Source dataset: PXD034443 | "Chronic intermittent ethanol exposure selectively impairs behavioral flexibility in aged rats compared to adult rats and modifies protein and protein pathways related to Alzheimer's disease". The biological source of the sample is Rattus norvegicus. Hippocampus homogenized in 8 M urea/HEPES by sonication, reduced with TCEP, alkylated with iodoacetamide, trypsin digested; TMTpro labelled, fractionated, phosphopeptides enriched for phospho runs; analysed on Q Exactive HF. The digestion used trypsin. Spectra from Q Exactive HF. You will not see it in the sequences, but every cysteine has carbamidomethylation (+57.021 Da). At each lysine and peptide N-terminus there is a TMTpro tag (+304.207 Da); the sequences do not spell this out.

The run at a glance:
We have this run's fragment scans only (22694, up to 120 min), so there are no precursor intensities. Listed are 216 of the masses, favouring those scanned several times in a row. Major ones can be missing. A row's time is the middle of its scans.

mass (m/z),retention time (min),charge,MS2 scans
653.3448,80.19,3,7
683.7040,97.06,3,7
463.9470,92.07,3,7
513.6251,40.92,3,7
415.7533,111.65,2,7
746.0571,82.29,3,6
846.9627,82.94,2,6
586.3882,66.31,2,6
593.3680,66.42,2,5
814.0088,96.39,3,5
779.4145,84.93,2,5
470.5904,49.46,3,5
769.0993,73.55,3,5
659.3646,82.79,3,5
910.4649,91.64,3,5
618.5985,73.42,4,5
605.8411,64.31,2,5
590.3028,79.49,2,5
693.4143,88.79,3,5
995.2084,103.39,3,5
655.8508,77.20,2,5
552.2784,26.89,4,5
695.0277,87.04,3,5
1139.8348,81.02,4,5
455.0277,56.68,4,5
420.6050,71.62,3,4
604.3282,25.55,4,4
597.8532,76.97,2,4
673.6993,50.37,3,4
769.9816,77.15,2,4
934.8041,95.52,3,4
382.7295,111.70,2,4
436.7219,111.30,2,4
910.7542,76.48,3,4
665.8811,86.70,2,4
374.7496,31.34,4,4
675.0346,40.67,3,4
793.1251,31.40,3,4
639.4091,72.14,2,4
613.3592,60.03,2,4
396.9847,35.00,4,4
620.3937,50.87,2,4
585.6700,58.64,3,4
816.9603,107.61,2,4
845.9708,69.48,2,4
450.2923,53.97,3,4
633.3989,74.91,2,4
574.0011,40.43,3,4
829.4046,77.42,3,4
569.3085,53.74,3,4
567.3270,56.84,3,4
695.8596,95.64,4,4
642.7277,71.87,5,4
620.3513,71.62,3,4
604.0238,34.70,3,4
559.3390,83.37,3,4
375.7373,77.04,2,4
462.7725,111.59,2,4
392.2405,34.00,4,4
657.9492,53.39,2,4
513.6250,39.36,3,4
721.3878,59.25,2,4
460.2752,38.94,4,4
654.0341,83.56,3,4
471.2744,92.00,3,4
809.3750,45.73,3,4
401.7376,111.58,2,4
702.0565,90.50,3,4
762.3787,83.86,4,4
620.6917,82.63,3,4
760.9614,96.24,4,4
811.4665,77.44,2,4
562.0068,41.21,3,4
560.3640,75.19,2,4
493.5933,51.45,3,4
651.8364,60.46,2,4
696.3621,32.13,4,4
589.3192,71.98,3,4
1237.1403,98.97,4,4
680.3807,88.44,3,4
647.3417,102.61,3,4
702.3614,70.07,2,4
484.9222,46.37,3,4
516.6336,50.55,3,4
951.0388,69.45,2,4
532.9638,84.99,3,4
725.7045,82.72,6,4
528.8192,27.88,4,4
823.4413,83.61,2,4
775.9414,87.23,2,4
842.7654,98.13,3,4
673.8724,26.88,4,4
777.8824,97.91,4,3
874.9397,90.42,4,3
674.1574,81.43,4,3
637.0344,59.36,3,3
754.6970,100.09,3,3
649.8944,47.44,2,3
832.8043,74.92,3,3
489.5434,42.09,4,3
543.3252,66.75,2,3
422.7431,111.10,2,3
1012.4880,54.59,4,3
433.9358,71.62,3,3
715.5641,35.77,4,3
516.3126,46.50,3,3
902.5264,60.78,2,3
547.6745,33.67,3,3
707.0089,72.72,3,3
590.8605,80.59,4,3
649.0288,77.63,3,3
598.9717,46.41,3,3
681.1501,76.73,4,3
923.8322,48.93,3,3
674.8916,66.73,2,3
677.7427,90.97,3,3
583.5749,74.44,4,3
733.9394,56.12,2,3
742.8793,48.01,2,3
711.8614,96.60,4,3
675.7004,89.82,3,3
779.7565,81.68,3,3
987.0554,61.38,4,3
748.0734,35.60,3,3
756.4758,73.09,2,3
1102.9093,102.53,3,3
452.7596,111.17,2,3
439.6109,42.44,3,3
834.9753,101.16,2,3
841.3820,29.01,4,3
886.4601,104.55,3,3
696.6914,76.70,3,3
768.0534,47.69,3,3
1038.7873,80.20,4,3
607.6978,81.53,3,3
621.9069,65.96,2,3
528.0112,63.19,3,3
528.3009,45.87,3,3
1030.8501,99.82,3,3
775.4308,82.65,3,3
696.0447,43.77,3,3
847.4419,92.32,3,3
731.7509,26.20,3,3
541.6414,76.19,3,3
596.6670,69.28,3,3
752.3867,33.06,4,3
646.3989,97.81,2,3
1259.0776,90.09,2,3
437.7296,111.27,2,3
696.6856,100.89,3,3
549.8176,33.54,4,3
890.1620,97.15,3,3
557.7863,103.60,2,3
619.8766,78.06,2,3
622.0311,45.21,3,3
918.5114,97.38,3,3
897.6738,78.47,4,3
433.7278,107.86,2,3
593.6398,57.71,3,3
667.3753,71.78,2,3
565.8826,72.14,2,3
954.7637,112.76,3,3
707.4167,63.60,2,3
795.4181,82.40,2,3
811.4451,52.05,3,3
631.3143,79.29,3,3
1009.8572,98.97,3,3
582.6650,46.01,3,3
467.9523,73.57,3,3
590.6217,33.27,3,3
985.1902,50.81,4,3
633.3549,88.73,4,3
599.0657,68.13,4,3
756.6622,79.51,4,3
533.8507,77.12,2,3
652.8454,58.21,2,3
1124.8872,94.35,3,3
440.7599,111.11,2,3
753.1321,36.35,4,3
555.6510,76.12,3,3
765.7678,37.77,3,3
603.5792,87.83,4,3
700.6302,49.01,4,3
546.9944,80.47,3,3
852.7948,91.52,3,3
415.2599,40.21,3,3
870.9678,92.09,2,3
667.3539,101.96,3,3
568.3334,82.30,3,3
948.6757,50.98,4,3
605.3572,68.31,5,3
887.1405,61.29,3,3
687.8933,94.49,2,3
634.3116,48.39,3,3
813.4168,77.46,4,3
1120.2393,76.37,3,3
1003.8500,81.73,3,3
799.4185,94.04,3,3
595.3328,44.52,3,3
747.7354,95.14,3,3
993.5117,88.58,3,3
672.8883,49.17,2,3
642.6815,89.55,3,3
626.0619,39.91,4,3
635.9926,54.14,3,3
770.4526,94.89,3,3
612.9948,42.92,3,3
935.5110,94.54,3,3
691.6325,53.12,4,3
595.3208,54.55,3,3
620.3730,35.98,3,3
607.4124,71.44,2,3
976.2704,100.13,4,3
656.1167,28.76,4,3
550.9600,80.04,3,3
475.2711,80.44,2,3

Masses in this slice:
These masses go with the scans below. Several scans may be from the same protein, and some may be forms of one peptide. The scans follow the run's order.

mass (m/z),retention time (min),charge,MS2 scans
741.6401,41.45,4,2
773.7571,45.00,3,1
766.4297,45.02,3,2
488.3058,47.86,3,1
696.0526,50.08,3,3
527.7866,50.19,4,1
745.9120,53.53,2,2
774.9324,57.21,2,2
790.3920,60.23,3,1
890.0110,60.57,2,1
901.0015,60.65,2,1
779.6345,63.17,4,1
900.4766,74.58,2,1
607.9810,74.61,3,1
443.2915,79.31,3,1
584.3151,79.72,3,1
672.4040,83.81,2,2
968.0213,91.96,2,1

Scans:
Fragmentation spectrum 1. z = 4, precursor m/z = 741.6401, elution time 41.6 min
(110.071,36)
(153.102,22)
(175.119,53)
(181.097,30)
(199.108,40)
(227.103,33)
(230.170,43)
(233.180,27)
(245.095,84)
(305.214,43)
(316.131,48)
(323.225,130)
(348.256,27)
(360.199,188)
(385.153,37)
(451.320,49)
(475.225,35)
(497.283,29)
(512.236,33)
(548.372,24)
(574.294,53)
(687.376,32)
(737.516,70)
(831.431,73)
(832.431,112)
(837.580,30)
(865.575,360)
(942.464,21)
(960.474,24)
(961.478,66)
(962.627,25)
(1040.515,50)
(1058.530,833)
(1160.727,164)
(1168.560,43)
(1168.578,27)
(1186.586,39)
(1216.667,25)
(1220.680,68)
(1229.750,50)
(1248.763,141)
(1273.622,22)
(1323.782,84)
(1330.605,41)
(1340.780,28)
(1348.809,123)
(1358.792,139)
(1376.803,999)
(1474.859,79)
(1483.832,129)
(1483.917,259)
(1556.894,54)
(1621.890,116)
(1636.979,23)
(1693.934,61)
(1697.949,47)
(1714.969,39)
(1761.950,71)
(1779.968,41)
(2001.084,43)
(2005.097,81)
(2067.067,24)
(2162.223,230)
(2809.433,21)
Peak labels:
y(1): 175.119
internal-PT-H2O: 181.097
internal-PT: 199.108
internal-EP: 227.103
internal-PM[Oxidation]: 245.095
cleaved tag: 305.214
internal-PM[Oxidation]A: 316.131
y(3): 360.199
y(4): 475.225
internal-PPTSE: 512.236
y(5): 574.294
y(6): 687.376
b(1): 737.516
y(8): 831.431
a(2): 837.580
b(2): 865.575
y(9)-H2O: 942.464
y(9): 960.474
b(3): 962.627
b(5): 1160.727
y(11)-NH3: 1168.560
b(6)-H2O: 1229.750
a(7): 1348.809
b(7)-H2O: 1358.792
b(7): 1376.803
b(9)-CH4SO: 1556.894
b(11)-CH4SO: 1714.969
Peptide call: KQPPTSEPM[Oxidation]ASQPEGSLVDGQR
ID confidence: 0.99
Source protein: Spectrin beta chain, non-erythrocytic 2 (Sptbn2, Q9QWN8)

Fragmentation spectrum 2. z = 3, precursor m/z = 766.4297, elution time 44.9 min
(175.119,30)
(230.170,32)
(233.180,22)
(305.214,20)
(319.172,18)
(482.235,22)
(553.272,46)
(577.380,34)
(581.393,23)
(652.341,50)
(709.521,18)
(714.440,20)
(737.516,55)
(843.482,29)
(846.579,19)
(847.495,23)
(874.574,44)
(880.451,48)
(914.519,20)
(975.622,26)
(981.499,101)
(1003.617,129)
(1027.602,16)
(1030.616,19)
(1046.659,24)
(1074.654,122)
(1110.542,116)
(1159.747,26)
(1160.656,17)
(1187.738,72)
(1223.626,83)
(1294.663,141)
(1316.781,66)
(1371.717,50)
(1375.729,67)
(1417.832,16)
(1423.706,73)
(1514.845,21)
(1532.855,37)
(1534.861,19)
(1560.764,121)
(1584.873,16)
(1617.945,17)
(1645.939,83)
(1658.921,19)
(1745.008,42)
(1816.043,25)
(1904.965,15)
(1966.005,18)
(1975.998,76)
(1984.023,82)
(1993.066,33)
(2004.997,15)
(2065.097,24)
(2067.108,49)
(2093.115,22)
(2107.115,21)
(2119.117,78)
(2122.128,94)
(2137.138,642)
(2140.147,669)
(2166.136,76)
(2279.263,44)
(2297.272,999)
Peak labels:
y(1): 175.119
cleaved tag: 305.214
y(3): 319.172
y(4): 482.235
y(5): 553.272
y(6): 652.341
a(1): 709.521
b(1): 737.516
a(2): 846.579
b(2): 874.574
y(8): 880.451
a(3): 975.622
y(9): 981.499
b(3): 1003.617
a(4): 1046.659
b(4): 1074.654
y(10): 1110.542
a(5): 1159.747
b(5): 1187.738
y(11): 1223.626
y(12): 1294.663
b(6): 1316.781
b(7): 1417.832
y(13): 1423.706
b(8)-H2O: 1514.845
b(8): 1532.855
y(14): 1560.764
a(9): 1617.945
b(9): 1645.939
b(10): 1745.008
b(11): 1816.043
precursor: 2297.272
Peptide call: KHEAIETDIVAYSGR
ID confidence: 0.99
Source protein: Spectrin beta chain, non-erythrocytic 2 (Sptbn2, Q9QWN8)

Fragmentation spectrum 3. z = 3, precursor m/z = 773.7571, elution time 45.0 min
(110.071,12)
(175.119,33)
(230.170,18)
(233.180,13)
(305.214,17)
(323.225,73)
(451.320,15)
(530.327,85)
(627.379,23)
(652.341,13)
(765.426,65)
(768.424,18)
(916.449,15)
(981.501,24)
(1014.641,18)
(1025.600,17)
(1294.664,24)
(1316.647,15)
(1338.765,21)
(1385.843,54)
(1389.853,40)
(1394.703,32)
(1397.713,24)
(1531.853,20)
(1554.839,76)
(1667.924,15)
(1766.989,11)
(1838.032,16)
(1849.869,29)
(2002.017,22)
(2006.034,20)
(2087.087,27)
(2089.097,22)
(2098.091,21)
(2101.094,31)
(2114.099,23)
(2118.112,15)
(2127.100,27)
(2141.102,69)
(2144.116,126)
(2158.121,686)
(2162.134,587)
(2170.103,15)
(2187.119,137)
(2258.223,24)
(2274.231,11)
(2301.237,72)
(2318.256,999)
Peak labels:
imm H: 110.071
y(1): 175.119
cleaved tag: 305.214
y(6): 652.341
y(7): 765.426
y(9): 981.501
b(3): 1025.600
y(12): 1294.664
b(6): 1338.765
b(8): 1554.839
b(9): 1667.924
b(10): 1766.989
b(11): 1838.032
Peptide call: KHEAIETDIVAYSGR plus a sodium ion in place of a proton (+21.982 Da), site not determined
ID confidence: 0.40
Source protein: Spectrin beta chain, non-erythrocytic 2 (Sptbn2, Q9QWN8), if the peptide is right

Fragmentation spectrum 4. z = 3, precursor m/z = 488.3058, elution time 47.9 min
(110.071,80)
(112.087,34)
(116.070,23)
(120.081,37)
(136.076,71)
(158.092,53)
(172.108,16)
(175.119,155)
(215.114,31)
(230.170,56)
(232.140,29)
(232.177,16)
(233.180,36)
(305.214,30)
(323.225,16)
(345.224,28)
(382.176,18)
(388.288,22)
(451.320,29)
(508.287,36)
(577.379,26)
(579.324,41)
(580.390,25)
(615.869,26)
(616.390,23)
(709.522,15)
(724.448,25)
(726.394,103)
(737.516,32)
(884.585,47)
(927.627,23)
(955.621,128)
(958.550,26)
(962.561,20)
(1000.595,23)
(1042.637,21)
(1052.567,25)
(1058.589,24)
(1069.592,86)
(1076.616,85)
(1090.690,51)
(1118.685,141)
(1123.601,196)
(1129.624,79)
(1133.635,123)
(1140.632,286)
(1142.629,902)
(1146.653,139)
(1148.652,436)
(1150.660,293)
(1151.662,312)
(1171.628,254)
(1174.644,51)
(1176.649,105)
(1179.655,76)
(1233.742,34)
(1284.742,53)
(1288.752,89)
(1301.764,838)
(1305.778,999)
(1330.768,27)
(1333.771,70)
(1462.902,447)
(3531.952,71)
Peak labels:
imm R-NH3: 112.087
imm F: 120.081
imm Y: 136.076
y(1)-NH3: 158.092
y(1): 175.119
y(2)-NH3: 215.114
y(2): 232.140
cleaved tag: 305.214
y(3): 345.224
y(4): 508.287
y(5): 579.324
b(5)^2: 616.390
a(1): 709.522
y(6): 726.394
b(1): 737.516
b(2): 884.585
a(3): 927.627
b(3): 955.621
a(4): 1090.690
b(4): 1118.685
precursor: 1462.902
Peptide call: KFAYLGR
ID confidence: 0.90
Source protein: Large ribosomal subunit protein uL13 (Rpl13a, P35427)

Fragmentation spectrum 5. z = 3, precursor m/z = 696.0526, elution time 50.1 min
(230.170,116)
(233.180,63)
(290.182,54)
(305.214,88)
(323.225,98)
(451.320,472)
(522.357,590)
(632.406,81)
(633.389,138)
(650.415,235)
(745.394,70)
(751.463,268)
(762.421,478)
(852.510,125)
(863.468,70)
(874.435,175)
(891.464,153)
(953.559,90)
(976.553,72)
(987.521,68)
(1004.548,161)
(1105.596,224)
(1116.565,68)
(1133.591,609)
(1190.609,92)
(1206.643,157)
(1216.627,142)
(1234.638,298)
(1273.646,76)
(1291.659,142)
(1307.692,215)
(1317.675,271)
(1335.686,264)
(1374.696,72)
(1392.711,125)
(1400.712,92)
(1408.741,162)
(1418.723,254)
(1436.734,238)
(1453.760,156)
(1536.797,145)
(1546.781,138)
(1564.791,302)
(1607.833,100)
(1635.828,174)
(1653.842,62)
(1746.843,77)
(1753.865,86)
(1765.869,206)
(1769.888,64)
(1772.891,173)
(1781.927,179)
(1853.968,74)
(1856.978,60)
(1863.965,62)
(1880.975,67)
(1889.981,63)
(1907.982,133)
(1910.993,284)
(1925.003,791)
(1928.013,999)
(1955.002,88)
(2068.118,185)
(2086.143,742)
Peak labels:
cleaved tag: 305.214
y(1): 451.320
y(2): 522.357
y(3)-H2O: 632.406
y(3)-NH3: 633.389
y(3): 650.415
b(3)-NH3: 745.394
y(4): 751.463
b(3): 762.421
y(5): 852.510
a(4): 863.468
b(4)-NH3: 874.435
b(4): 891.464
y(6): 953.559
a(5): 976.553
b(5)-NH3: 987.521
b(5): 1004.548
a(6): 1105.596
b(6)-NH3: 1116.565
b(6): 1133.591
a(7): 1206.643
b(7)-H2O: 1216.627
b(7): 1234.638
y(9)-NH3: 1307.692
b(8)-H2O: 1317.675
b(8): 1335.686
a(9): 1408.741
b(9)-H2O: 1418.723
b(9): 1436.734
a(10): 1536.797
b(10)-H2O: 1546.781
b(10): 1564.791
y(11)-H2O: 1607.833
b(11): 1635.828
precursor: 2086.143
Peptide call: RWDELETTTQAK
ID confidence: 0.99
Source protein: Spectrin beta chain, non-erythrocytic 2 (Sptbn2, Q9QWN8)

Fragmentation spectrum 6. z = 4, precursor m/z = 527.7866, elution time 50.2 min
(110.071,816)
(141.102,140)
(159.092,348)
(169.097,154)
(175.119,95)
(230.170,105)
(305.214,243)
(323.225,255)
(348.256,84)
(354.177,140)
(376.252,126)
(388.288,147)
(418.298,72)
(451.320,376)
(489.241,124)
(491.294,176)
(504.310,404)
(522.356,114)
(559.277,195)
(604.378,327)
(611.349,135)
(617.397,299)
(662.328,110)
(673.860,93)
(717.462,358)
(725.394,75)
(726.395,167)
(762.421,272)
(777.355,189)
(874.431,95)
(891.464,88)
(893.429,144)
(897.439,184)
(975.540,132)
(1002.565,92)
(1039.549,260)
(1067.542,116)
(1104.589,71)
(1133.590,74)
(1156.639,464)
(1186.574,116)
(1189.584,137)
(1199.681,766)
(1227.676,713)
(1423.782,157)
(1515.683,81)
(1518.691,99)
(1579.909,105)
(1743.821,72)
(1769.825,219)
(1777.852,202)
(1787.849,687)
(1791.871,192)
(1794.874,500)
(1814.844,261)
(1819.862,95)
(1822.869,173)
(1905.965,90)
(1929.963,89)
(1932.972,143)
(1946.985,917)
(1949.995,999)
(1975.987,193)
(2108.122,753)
Peak labels: nothing assigned
Peptide call: not identified

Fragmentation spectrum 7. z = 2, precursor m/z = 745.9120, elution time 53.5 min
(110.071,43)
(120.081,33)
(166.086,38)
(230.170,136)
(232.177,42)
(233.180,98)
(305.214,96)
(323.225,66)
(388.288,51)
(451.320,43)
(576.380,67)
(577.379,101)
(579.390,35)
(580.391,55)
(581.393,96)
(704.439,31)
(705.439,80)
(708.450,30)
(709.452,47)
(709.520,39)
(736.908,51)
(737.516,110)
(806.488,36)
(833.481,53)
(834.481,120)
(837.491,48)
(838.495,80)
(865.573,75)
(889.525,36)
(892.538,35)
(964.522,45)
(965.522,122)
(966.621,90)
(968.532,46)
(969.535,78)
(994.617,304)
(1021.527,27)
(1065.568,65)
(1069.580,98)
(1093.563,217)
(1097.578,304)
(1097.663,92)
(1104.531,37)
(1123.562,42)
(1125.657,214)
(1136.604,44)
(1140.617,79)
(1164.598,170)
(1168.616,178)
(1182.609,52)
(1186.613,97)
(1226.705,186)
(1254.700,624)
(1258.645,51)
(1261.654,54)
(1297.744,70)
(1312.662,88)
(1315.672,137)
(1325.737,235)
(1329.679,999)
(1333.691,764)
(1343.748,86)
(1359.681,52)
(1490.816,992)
Peak labels:
imm F: 120.081
y(1): 166.086
cleaved tag: 305.214
a(1): 709.520
precursor-H2O^2: 736.908
b(1): 737.516
b(2): 865.573
a(3): 966.621
b(3): 994.617
a(4): 1097.663
b(4): 1125.657
a(5): 1226.705
b(5): 1254.700
a(6): 1297.744
b(6): 1325.737
precursor: 1490.816
Peptide call: KQEMEAF
ID confidence: 0.95
Source protein: Spectrin beta chain, non-erythrocytic 2 (Sptbn2, Q9QWN8)

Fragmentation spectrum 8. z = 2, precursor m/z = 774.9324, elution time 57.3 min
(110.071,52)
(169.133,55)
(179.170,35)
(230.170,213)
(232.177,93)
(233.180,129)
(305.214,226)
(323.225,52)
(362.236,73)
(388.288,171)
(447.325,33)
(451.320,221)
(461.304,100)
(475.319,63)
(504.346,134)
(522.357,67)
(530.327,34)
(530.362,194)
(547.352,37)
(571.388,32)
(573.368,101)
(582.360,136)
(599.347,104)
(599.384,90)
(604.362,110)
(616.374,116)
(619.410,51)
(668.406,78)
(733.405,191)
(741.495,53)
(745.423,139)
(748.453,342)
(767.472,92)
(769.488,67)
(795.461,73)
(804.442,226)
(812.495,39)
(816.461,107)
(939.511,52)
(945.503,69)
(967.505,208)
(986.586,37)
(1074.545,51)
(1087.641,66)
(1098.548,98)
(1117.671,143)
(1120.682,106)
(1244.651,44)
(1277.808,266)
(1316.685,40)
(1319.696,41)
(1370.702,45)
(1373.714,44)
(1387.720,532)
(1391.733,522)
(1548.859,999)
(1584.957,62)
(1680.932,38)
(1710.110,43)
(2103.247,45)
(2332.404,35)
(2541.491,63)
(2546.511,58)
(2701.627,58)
Peak labels:
cleaved tag: 305.214
b(1): 362.236
a(2): 447.325
y(1): 451.320
b(2): 475.319
y(2): 582.360
b(3): 604.362
b(4): 733.405
y(3): 745.423
b(5): 804.442
y(4): 816.461
a(6): 939.511
y(5): 945.503
b(6): 967.505
y(6): 1074.545
b(7): 1098.548
precursor: 1548.859
Peptide call: GLEEAYMK
ID confidence: 0.99
Source protein: CD99 antigen-like protein 2 (Cd99l4, A0ABK0LJB7)

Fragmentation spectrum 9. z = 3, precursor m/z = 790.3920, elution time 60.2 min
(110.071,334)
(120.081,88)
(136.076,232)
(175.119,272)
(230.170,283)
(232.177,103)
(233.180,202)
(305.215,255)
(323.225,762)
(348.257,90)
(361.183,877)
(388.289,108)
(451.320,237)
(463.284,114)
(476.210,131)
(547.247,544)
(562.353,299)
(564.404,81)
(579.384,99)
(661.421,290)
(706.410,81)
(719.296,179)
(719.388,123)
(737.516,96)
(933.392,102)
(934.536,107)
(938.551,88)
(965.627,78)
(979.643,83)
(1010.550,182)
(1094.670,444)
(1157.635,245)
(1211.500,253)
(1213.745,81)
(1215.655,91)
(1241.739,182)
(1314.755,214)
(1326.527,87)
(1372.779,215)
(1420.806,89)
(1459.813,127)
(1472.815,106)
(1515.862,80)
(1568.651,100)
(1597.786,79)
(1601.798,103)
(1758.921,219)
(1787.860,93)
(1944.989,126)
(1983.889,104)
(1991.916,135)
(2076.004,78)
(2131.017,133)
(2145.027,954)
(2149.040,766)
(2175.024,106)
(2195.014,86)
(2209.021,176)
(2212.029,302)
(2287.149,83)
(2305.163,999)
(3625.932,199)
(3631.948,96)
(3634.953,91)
Peak labels:
imm F: 120.081
y(1): 175.119
cleaved tag: 305.215
y(3): 361.183
y(4): 476.210
y(5): 547.247
b(1): 737.516
y(9)-CH4SO: 933.392
b(3): 979.643
b(4): 1094.670
y(11)-CH4SO: 1211.500
a(5): 1213.745
b(5): 1241.739
y(12)-CH4SO: 1326.527
b(6): 1372.779
b(7): 1459.813
y(14)-CH4SO: 1568.651
b(10)-CH4SO: 1758.921
b(12)-CH4SO: 1944.989
Peptide call: KLEDFMSTM[Oxidation]DAN[Deamidated]GER
ID confidence: 0.95
Source protein: Spectrin beta chain, non-erythrocytic 2 (Sptbn2, Q9QWN8)

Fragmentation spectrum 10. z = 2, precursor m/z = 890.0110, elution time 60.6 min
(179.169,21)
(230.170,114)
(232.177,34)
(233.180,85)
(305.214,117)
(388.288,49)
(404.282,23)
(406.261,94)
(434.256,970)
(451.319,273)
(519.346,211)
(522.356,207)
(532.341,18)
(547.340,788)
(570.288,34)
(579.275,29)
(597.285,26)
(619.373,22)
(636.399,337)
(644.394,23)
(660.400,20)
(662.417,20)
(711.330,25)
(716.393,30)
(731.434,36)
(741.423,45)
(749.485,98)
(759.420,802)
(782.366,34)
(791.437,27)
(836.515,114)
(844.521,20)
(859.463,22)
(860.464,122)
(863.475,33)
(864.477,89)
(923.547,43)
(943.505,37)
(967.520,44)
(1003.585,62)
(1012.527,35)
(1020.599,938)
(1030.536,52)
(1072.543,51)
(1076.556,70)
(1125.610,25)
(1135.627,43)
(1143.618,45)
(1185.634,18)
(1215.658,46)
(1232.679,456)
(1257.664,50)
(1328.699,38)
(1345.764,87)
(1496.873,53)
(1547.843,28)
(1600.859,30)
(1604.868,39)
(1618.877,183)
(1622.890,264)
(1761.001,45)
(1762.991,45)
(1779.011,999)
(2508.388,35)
Peak labels:
cleaved tag: 305.214
a(1): 406.261
b(1): 434.256
y(1): 451.319
a(2): 519.346
y(2): 522.356
b(2): 547.340
internal-PSSINA: 570.288
internal-PDPSSI: 597.285
y(3)-NH3: 619.373
y(3): 636.399
b(3): 644.394
y(4): 749.485
b(4): 759.420
y(5): 836.515
y(6): 923.547
b(6): 943.505
b(7)-H2O: 1012.527
y(7): 1020.599
b(7): 1030.536
b(8)-H2O: 1125.610
y(8): 1135.627
b(8): 1143.618
y(9)-NH3: 1215.658
y(9): 1232.679
b(9): 1257.664
b(10): 1328.699
y(10): 1345.764
precursor: 1779.011
Peptide call: EIPDPSSINAK
ID confidence: 0.99
Source protein: Plasma membrane calcium-transporting ATPase 2 (Atp2b2, P11506)

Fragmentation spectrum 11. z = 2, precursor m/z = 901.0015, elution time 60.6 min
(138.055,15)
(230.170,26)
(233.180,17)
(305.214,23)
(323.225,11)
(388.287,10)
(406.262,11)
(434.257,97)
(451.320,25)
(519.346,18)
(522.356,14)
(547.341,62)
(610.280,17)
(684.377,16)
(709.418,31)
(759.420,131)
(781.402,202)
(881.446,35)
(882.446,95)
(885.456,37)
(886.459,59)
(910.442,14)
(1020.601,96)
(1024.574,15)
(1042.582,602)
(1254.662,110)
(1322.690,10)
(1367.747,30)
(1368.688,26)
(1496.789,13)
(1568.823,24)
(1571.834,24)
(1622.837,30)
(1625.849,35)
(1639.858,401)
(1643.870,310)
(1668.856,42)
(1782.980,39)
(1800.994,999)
Compared with scan 10, this peptide measures about 21.98 Da heavier. Recurring here: scan 10's b(1), b(2), y(1), y(2) and y(7). Shifted by that mass: that scan's b(4) to 781.402, y(9) to 1254.662, y(10) to 1367.747.
Peak labels:
cleaved tag: 305.214
a(1): 406.262
b(1): 434.257
y(1): 451.320
a(2): 519.346
y(2): 522.356
b(2): 547.341
y(10)^2: 684.377
b(4): 781.402
y(7): 1020.601
y(9): 1254.662
y(10): 1367.747
precursor: 1800.994
Peptide call: EIPDPSSINAK + a sodium ion in place of a proton (+21.982 Da) (site open)
ID confidence: 0.90
Source protein: Plasma membrane calcium-transporting ATPase 2 (Atp2b2, P11506)

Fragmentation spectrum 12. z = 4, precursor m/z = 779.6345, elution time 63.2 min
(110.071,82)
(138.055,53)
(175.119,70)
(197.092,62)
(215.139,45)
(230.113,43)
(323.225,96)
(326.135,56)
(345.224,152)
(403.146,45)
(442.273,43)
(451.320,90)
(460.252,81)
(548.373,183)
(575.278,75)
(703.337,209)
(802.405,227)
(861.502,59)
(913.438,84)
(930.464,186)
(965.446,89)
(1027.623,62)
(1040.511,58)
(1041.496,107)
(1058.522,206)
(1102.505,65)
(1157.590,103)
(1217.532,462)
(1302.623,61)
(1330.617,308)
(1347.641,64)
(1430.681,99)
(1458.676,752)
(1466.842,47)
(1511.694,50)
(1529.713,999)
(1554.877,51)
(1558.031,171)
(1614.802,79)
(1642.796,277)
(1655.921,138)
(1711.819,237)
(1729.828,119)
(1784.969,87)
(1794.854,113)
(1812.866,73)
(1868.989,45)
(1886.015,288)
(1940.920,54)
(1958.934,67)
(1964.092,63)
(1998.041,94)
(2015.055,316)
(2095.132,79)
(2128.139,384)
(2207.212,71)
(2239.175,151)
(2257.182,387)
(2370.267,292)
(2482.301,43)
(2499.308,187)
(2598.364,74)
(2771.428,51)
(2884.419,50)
Peak labels:
imm H: 110.071
y(1): 175.119
internal-TQ: 230.113
y(3): 345.224
b(1): 442.273
y(4): 460.252
y(5): 575.278
y(6): 703.337
y(7): 802.405
y(8)-NH3: 913.438
y(8): 930.464
b(5): 965.446
y(9)-H2O: 1040.511
y(9)-NH3: 1041.496
y(9): 1058.522
b(6): 1102.505
y(10): 1157.590
b(7): 1217.532
a(8): 1302.623
b(8): 1330.617
a(9): 1430.681
b(9): 1458.676
b(10)-H2O: 1511.694
b(10): 1529.713
a(11): 1614.802
b(11): 1642.796
b(12)-H2O: 1711.819
b(12): 1729.828
b(13)-H2O: 1812.866
b(14)-H2O: 1940.920
b(14): 1958.934
Peptide call: HCAYEHDIQALSTQVQQVQDDGLR
ID confidence: 0.99
Source protein: Spectrin beta chain, non-erythrocytic 2 (Sptbn2, Q9QWN8)

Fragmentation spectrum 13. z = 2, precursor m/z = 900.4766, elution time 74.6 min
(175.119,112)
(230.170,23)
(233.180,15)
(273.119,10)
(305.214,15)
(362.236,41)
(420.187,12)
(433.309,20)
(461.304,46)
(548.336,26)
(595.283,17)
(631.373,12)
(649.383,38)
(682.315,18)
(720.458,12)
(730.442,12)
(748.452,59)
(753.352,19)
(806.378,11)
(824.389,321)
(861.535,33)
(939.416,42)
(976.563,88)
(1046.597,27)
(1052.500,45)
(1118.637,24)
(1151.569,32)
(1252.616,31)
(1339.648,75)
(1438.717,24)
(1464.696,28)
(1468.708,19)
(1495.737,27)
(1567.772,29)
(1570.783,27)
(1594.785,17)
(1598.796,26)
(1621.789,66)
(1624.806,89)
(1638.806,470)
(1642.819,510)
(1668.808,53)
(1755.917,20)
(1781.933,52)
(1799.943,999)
Peak labels:
y(1): 175.119
y(2)-NH3: 273.119
cleaved tag: 305.214
b(1): 362.236
y(3)-NH3: 420.187
a(2): 433.309
b(2): 461.304
b(3): 548.336
y(5): 595.283
b(4)-H2O: 631.373
b(4): 649.383
y(6): 682.315
a(5): 720.458
b(5)-H2O: 730.442
b(5): 748.452
y(7): 753.352
y(8)-H2O: 806.378
y(8): 824.389
b(6): 861.535
y(9): 939.416
b(7): 976.563
y(10): 1052.500
b(9): 1118.637
y(11): 1151.569
y(12): 1252.616
y(13): 1339.648
y(14): 1438.717
precursor: 1799.943
Peptide call: GVSTVIDAASGTFDR
ID confidence: 0.99
Source protein: BCAS3 microtubule associated cell migration factor (Bcas3, A0A8I6GK77)

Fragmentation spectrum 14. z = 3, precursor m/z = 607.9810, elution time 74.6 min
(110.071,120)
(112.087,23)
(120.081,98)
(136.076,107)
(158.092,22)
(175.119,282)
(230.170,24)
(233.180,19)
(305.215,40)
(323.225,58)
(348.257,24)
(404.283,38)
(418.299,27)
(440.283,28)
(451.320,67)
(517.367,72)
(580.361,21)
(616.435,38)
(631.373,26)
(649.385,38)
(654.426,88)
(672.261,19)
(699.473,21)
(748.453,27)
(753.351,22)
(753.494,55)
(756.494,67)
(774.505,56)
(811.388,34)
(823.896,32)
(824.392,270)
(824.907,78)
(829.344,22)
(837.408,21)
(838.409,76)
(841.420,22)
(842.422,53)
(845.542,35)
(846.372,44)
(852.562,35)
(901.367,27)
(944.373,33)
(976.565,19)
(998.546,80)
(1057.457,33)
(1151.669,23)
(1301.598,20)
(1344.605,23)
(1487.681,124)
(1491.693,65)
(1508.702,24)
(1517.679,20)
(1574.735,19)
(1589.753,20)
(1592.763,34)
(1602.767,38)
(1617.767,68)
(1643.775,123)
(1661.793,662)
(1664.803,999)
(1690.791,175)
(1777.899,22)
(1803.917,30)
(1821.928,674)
Peak labels:
imm R-NH3: 112.087
imm F: 120.081
y(1)-NH3: 158.092
y(1): 175.119
cleaved tag: 305.215
b(4)-H2O: 631.373
b(4): 649.385
b(5): 748.453
y(7): 753.351
y(8): 824.392
y(9)-NH3: 944.373
b(7): 998.546
y(10)-NH3: 1057.457
y(13)-NH3: 1344.605
precursor: 1821.928
Peptide call: GVSTVIDAASGTFDR with a sodium ion in place of a proton (+21.982 Da); the site is not settled
ID confidence: 0.40
Source protein: BCAS3 microtubule associated cell migration factor (Bcas3, A0A8I6GK77), if the peptide is right

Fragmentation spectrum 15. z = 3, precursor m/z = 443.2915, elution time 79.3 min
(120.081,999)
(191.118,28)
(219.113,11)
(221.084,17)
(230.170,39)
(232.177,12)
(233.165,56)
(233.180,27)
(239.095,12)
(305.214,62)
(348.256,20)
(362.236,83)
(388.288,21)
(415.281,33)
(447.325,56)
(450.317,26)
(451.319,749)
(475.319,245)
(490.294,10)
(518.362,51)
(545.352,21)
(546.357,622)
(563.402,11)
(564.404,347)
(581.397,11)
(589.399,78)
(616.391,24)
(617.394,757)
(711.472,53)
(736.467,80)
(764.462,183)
Peak labels:
imm F: 120.081
internal-AF-CO: 191.118
internal-AF: 219.113
cleaved tag: 305.214
b(1): 362.236
a(2): 447.325
y(1): 451.319
b(2): 475.319
a(3): 518.362
b(3): 546.357
y(2): 564.404
a(4): 589.399
b(4): 617.394
y(3): 711.472
a(5): 736.467
b(5): 764.462
Peptide call: GLAAFLK
ID confidence: 0.99
Source protein: Splicing factor 3B subunit 1 (Sf3b1, G3V7T6)

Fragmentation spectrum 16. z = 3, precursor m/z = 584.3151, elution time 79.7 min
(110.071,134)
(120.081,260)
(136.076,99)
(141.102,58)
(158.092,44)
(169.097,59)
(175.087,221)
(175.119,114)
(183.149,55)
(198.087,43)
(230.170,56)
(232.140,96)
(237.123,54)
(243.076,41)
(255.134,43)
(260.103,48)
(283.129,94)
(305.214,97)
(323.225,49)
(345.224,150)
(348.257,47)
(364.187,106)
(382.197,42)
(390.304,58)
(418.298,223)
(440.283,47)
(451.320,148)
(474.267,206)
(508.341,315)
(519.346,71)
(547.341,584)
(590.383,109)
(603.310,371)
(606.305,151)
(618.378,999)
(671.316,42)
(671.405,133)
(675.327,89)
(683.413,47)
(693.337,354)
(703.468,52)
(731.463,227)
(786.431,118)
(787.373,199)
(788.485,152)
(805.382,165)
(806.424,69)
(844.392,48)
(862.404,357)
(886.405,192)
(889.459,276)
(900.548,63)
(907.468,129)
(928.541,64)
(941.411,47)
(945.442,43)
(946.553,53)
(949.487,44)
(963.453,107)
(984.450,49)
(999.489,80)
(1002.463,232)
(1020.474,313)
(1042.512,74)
Peak labels:
y(1)-NH3: 158.092
y(1): 175.119
y(2): 232.140
internal-GW[Oxidation]: 260.103
cleaved tag: 305.214
y(3): 345.224
a(1): 390.304
b(1): 418.298
y(4): 474.267
a(2): 519.346
b(2): 547.341
a(3): 590.383
y(5): 603.310
b(3): 618.378
a(4): 703.468
b(4): 731.463
y(6)-H2O: 787.373
b(5): 788.485
y(6): 805.382
y(7)-H2O: 844.392
y(7): 862.404
b(7)-H2O: 928.541
y(8)-H2O: 945.442
b(7): 946.553
y(8): 963.453
y(9)-H2O: 1002.463
y(9): 1020.474
Peptide call: LEALGTGW[Oxidation]EELGR
ID confidence: 0.90
Source protein: Spectrin beta chain, non-erythrocytic 2 (Sptbn2, Q9QWN8)

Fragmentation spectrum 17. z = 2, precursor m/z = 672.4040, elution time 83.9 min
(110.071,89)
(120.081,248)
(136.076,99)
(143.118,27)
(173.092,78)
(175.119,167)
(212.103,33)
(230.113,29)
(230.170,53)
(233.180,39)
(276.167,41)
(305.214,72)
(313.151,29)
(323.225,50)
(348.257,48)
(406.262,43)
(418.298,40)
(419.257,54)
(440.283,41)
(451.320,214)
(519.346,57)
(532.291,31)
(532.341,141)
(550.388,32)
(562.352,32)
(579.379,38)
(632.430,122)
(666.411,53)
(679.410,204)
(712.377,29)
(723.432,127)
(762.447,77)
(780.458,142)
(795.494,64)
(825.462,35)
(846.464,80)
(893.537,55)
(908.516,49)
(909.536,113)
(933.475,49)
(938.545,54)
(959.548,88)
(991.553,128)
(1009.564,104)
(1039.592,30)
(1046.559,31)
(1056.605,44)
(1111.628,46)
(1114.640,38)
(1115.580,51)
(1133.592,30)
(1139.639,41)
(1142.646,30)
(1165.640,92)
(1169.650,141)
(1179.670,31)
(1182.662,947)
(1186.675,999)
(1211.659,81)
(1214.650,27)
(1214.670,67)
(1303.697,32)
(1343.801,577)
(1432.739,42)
Peak labels:
imm F: 120.081
imm Y: 136.076
y(1): 175.119
cleaved tag: 305.214
b(1): 406.262
b(2): 519.346
y(4)-NH3: 532.291
b(3): 632.430
y(5): 712.377
b(4): 795.494
y(6): 825.462
b(5): 909.536
y(7): 938.545
b(6): 1056.605
precursor: 1343.801
Peptide call: TLLYNFIR
ID confidence: 0.99
Source protein: Dymeclin (Dym, B4F766)

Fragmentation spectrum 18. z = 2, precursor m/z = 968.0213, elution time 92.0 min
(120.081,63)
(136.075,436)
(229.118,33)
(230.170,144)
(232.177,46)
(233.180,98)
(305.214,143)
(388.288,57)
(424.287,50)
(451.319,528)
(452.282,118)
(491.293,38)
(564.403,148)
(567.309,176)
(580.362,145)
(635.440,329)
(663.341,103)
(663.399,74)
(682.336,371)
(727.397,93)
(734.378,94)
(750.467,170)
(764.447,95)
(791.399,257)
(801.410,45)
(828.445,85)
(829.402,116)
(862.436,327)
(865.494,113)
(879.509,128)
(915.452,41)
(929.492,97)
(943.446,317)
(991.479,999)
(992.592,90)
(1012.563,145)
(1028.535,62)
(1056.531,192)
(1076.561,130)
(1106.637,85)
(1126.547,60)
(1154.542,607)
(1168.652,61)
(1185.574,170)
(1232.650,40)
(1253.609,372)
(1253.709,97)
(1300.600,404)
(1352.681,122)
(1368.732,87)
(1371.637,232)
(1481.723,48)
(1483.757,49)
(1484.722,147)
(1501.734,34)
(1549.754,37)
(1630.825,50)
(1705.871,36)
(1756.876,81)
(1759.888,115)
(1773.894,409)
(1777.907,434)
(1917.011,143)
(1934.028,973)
Peak labels:
imm F: 120.081
cleaved tag: 305.214
a(1): 424.287
y(1): 451.319
b(1): 452.282
y(2): 564.403
b(2): 567.309
y(3): 635.440
b(3): 682.336
y(4): 750.467
a(4): 801.410
b(4): 829.402
y(5): 879.509
a(5): 915.452
b(5): 943.446
y(6): 992.592
a(6): 1028.535
b(6): 1056.531
y(7): 1106.637
b(7): 1185.574
y(8): 1253.709
b(8): 1300.600
y(9): 1368.732
b(9): 1371.637
y(10): 1483.757
b(10): 1484.722
Peptide call: FDDFNLEDALK
ID confidence: 0.99
Source protein: CD99 antigen-like protein 2 (Cd99l4, A0ABK0LJB7)

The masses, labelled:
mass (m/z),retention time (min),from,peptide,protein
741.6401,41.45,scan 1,KQPPTSEPM[Oxidation]ASQPEGSLVDGQR,Sptbn2
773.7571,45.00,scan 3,"KHEAIETDIVAYSGR and a sodium ion in place of a proton (+21.982 Da), position not fixed by the fragments (only a guess)","Sptbn2, if the peptide is right"
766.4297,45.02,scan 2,KHEAIETDIVAYSGR,Sptbn2
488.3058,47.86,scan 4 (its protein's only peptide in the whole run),KFAYLGR,Rpl13a (rests on one peptide)
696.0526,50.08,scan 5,RWDELETTTQAK,Sptbn2
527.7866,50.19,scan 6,not assigned,-
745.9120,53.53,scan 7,KQEMEAF,Sptbn2
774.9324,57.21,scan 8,GLEEAYMK,Cd99l4
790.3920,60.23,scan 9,KLEDFMSTM[Oxidation]DAN[Deamidated]GER,Sptbn2
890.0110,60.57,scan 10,EIPDPSSINAK,Atp2b2
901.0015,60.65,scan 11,"EIPDPSSINAK plus a sodium ion in place of a proton (+21.982 Da), site not determined",Atp2b2
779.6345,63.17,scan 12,HCAYEHDIQALSTQVQQVQDDGLR,Sptbn2
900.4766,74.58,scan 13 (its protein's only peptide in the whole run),GVSTVIDAASGTFDR,Bcas3 (rests on one peptide)
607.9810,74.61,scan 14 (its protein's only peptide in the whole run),"GVSTVIDAASGTFDR plus a sodium ion in place of a proton (+21.982 Da), site not determined (only a guess)","Bcas3, if the peptide is right (rests on one peptide)"
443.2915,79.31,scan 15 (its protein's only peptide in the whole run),GLAAFLK,Sf3b1 (rests on one peptide)
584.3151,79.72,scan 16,LEALGTGW[Oxidation]EELGR,Sptbn2
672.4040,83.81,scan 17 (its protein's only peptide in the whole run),TLLYNFIR,Dym (rests on one peptide)
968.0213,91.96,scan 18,FDDFNLEDALK,Cd99l4

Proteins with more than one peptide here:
- Scans 1, 2, 5, 7, 9, 12 and 16: 7 peptides of Spectrin beta chain, non-erythrocytic 2 (Sptbn2, Q9QWN8). These scans cover residues 466-480, 1147-1159, 1213-1227, 1364-1375, 1842-1865, 2096-2117 and 2228-2234 of its 2388 residues. Scan 3 may belong here too.
- Scans 8 and 18: 2 peptides of CD99 antigen-like protein 2 (Cd99l4, A0ABK0LJB7). These scans cover residues 27-37 and 174-181 of its 297 residues.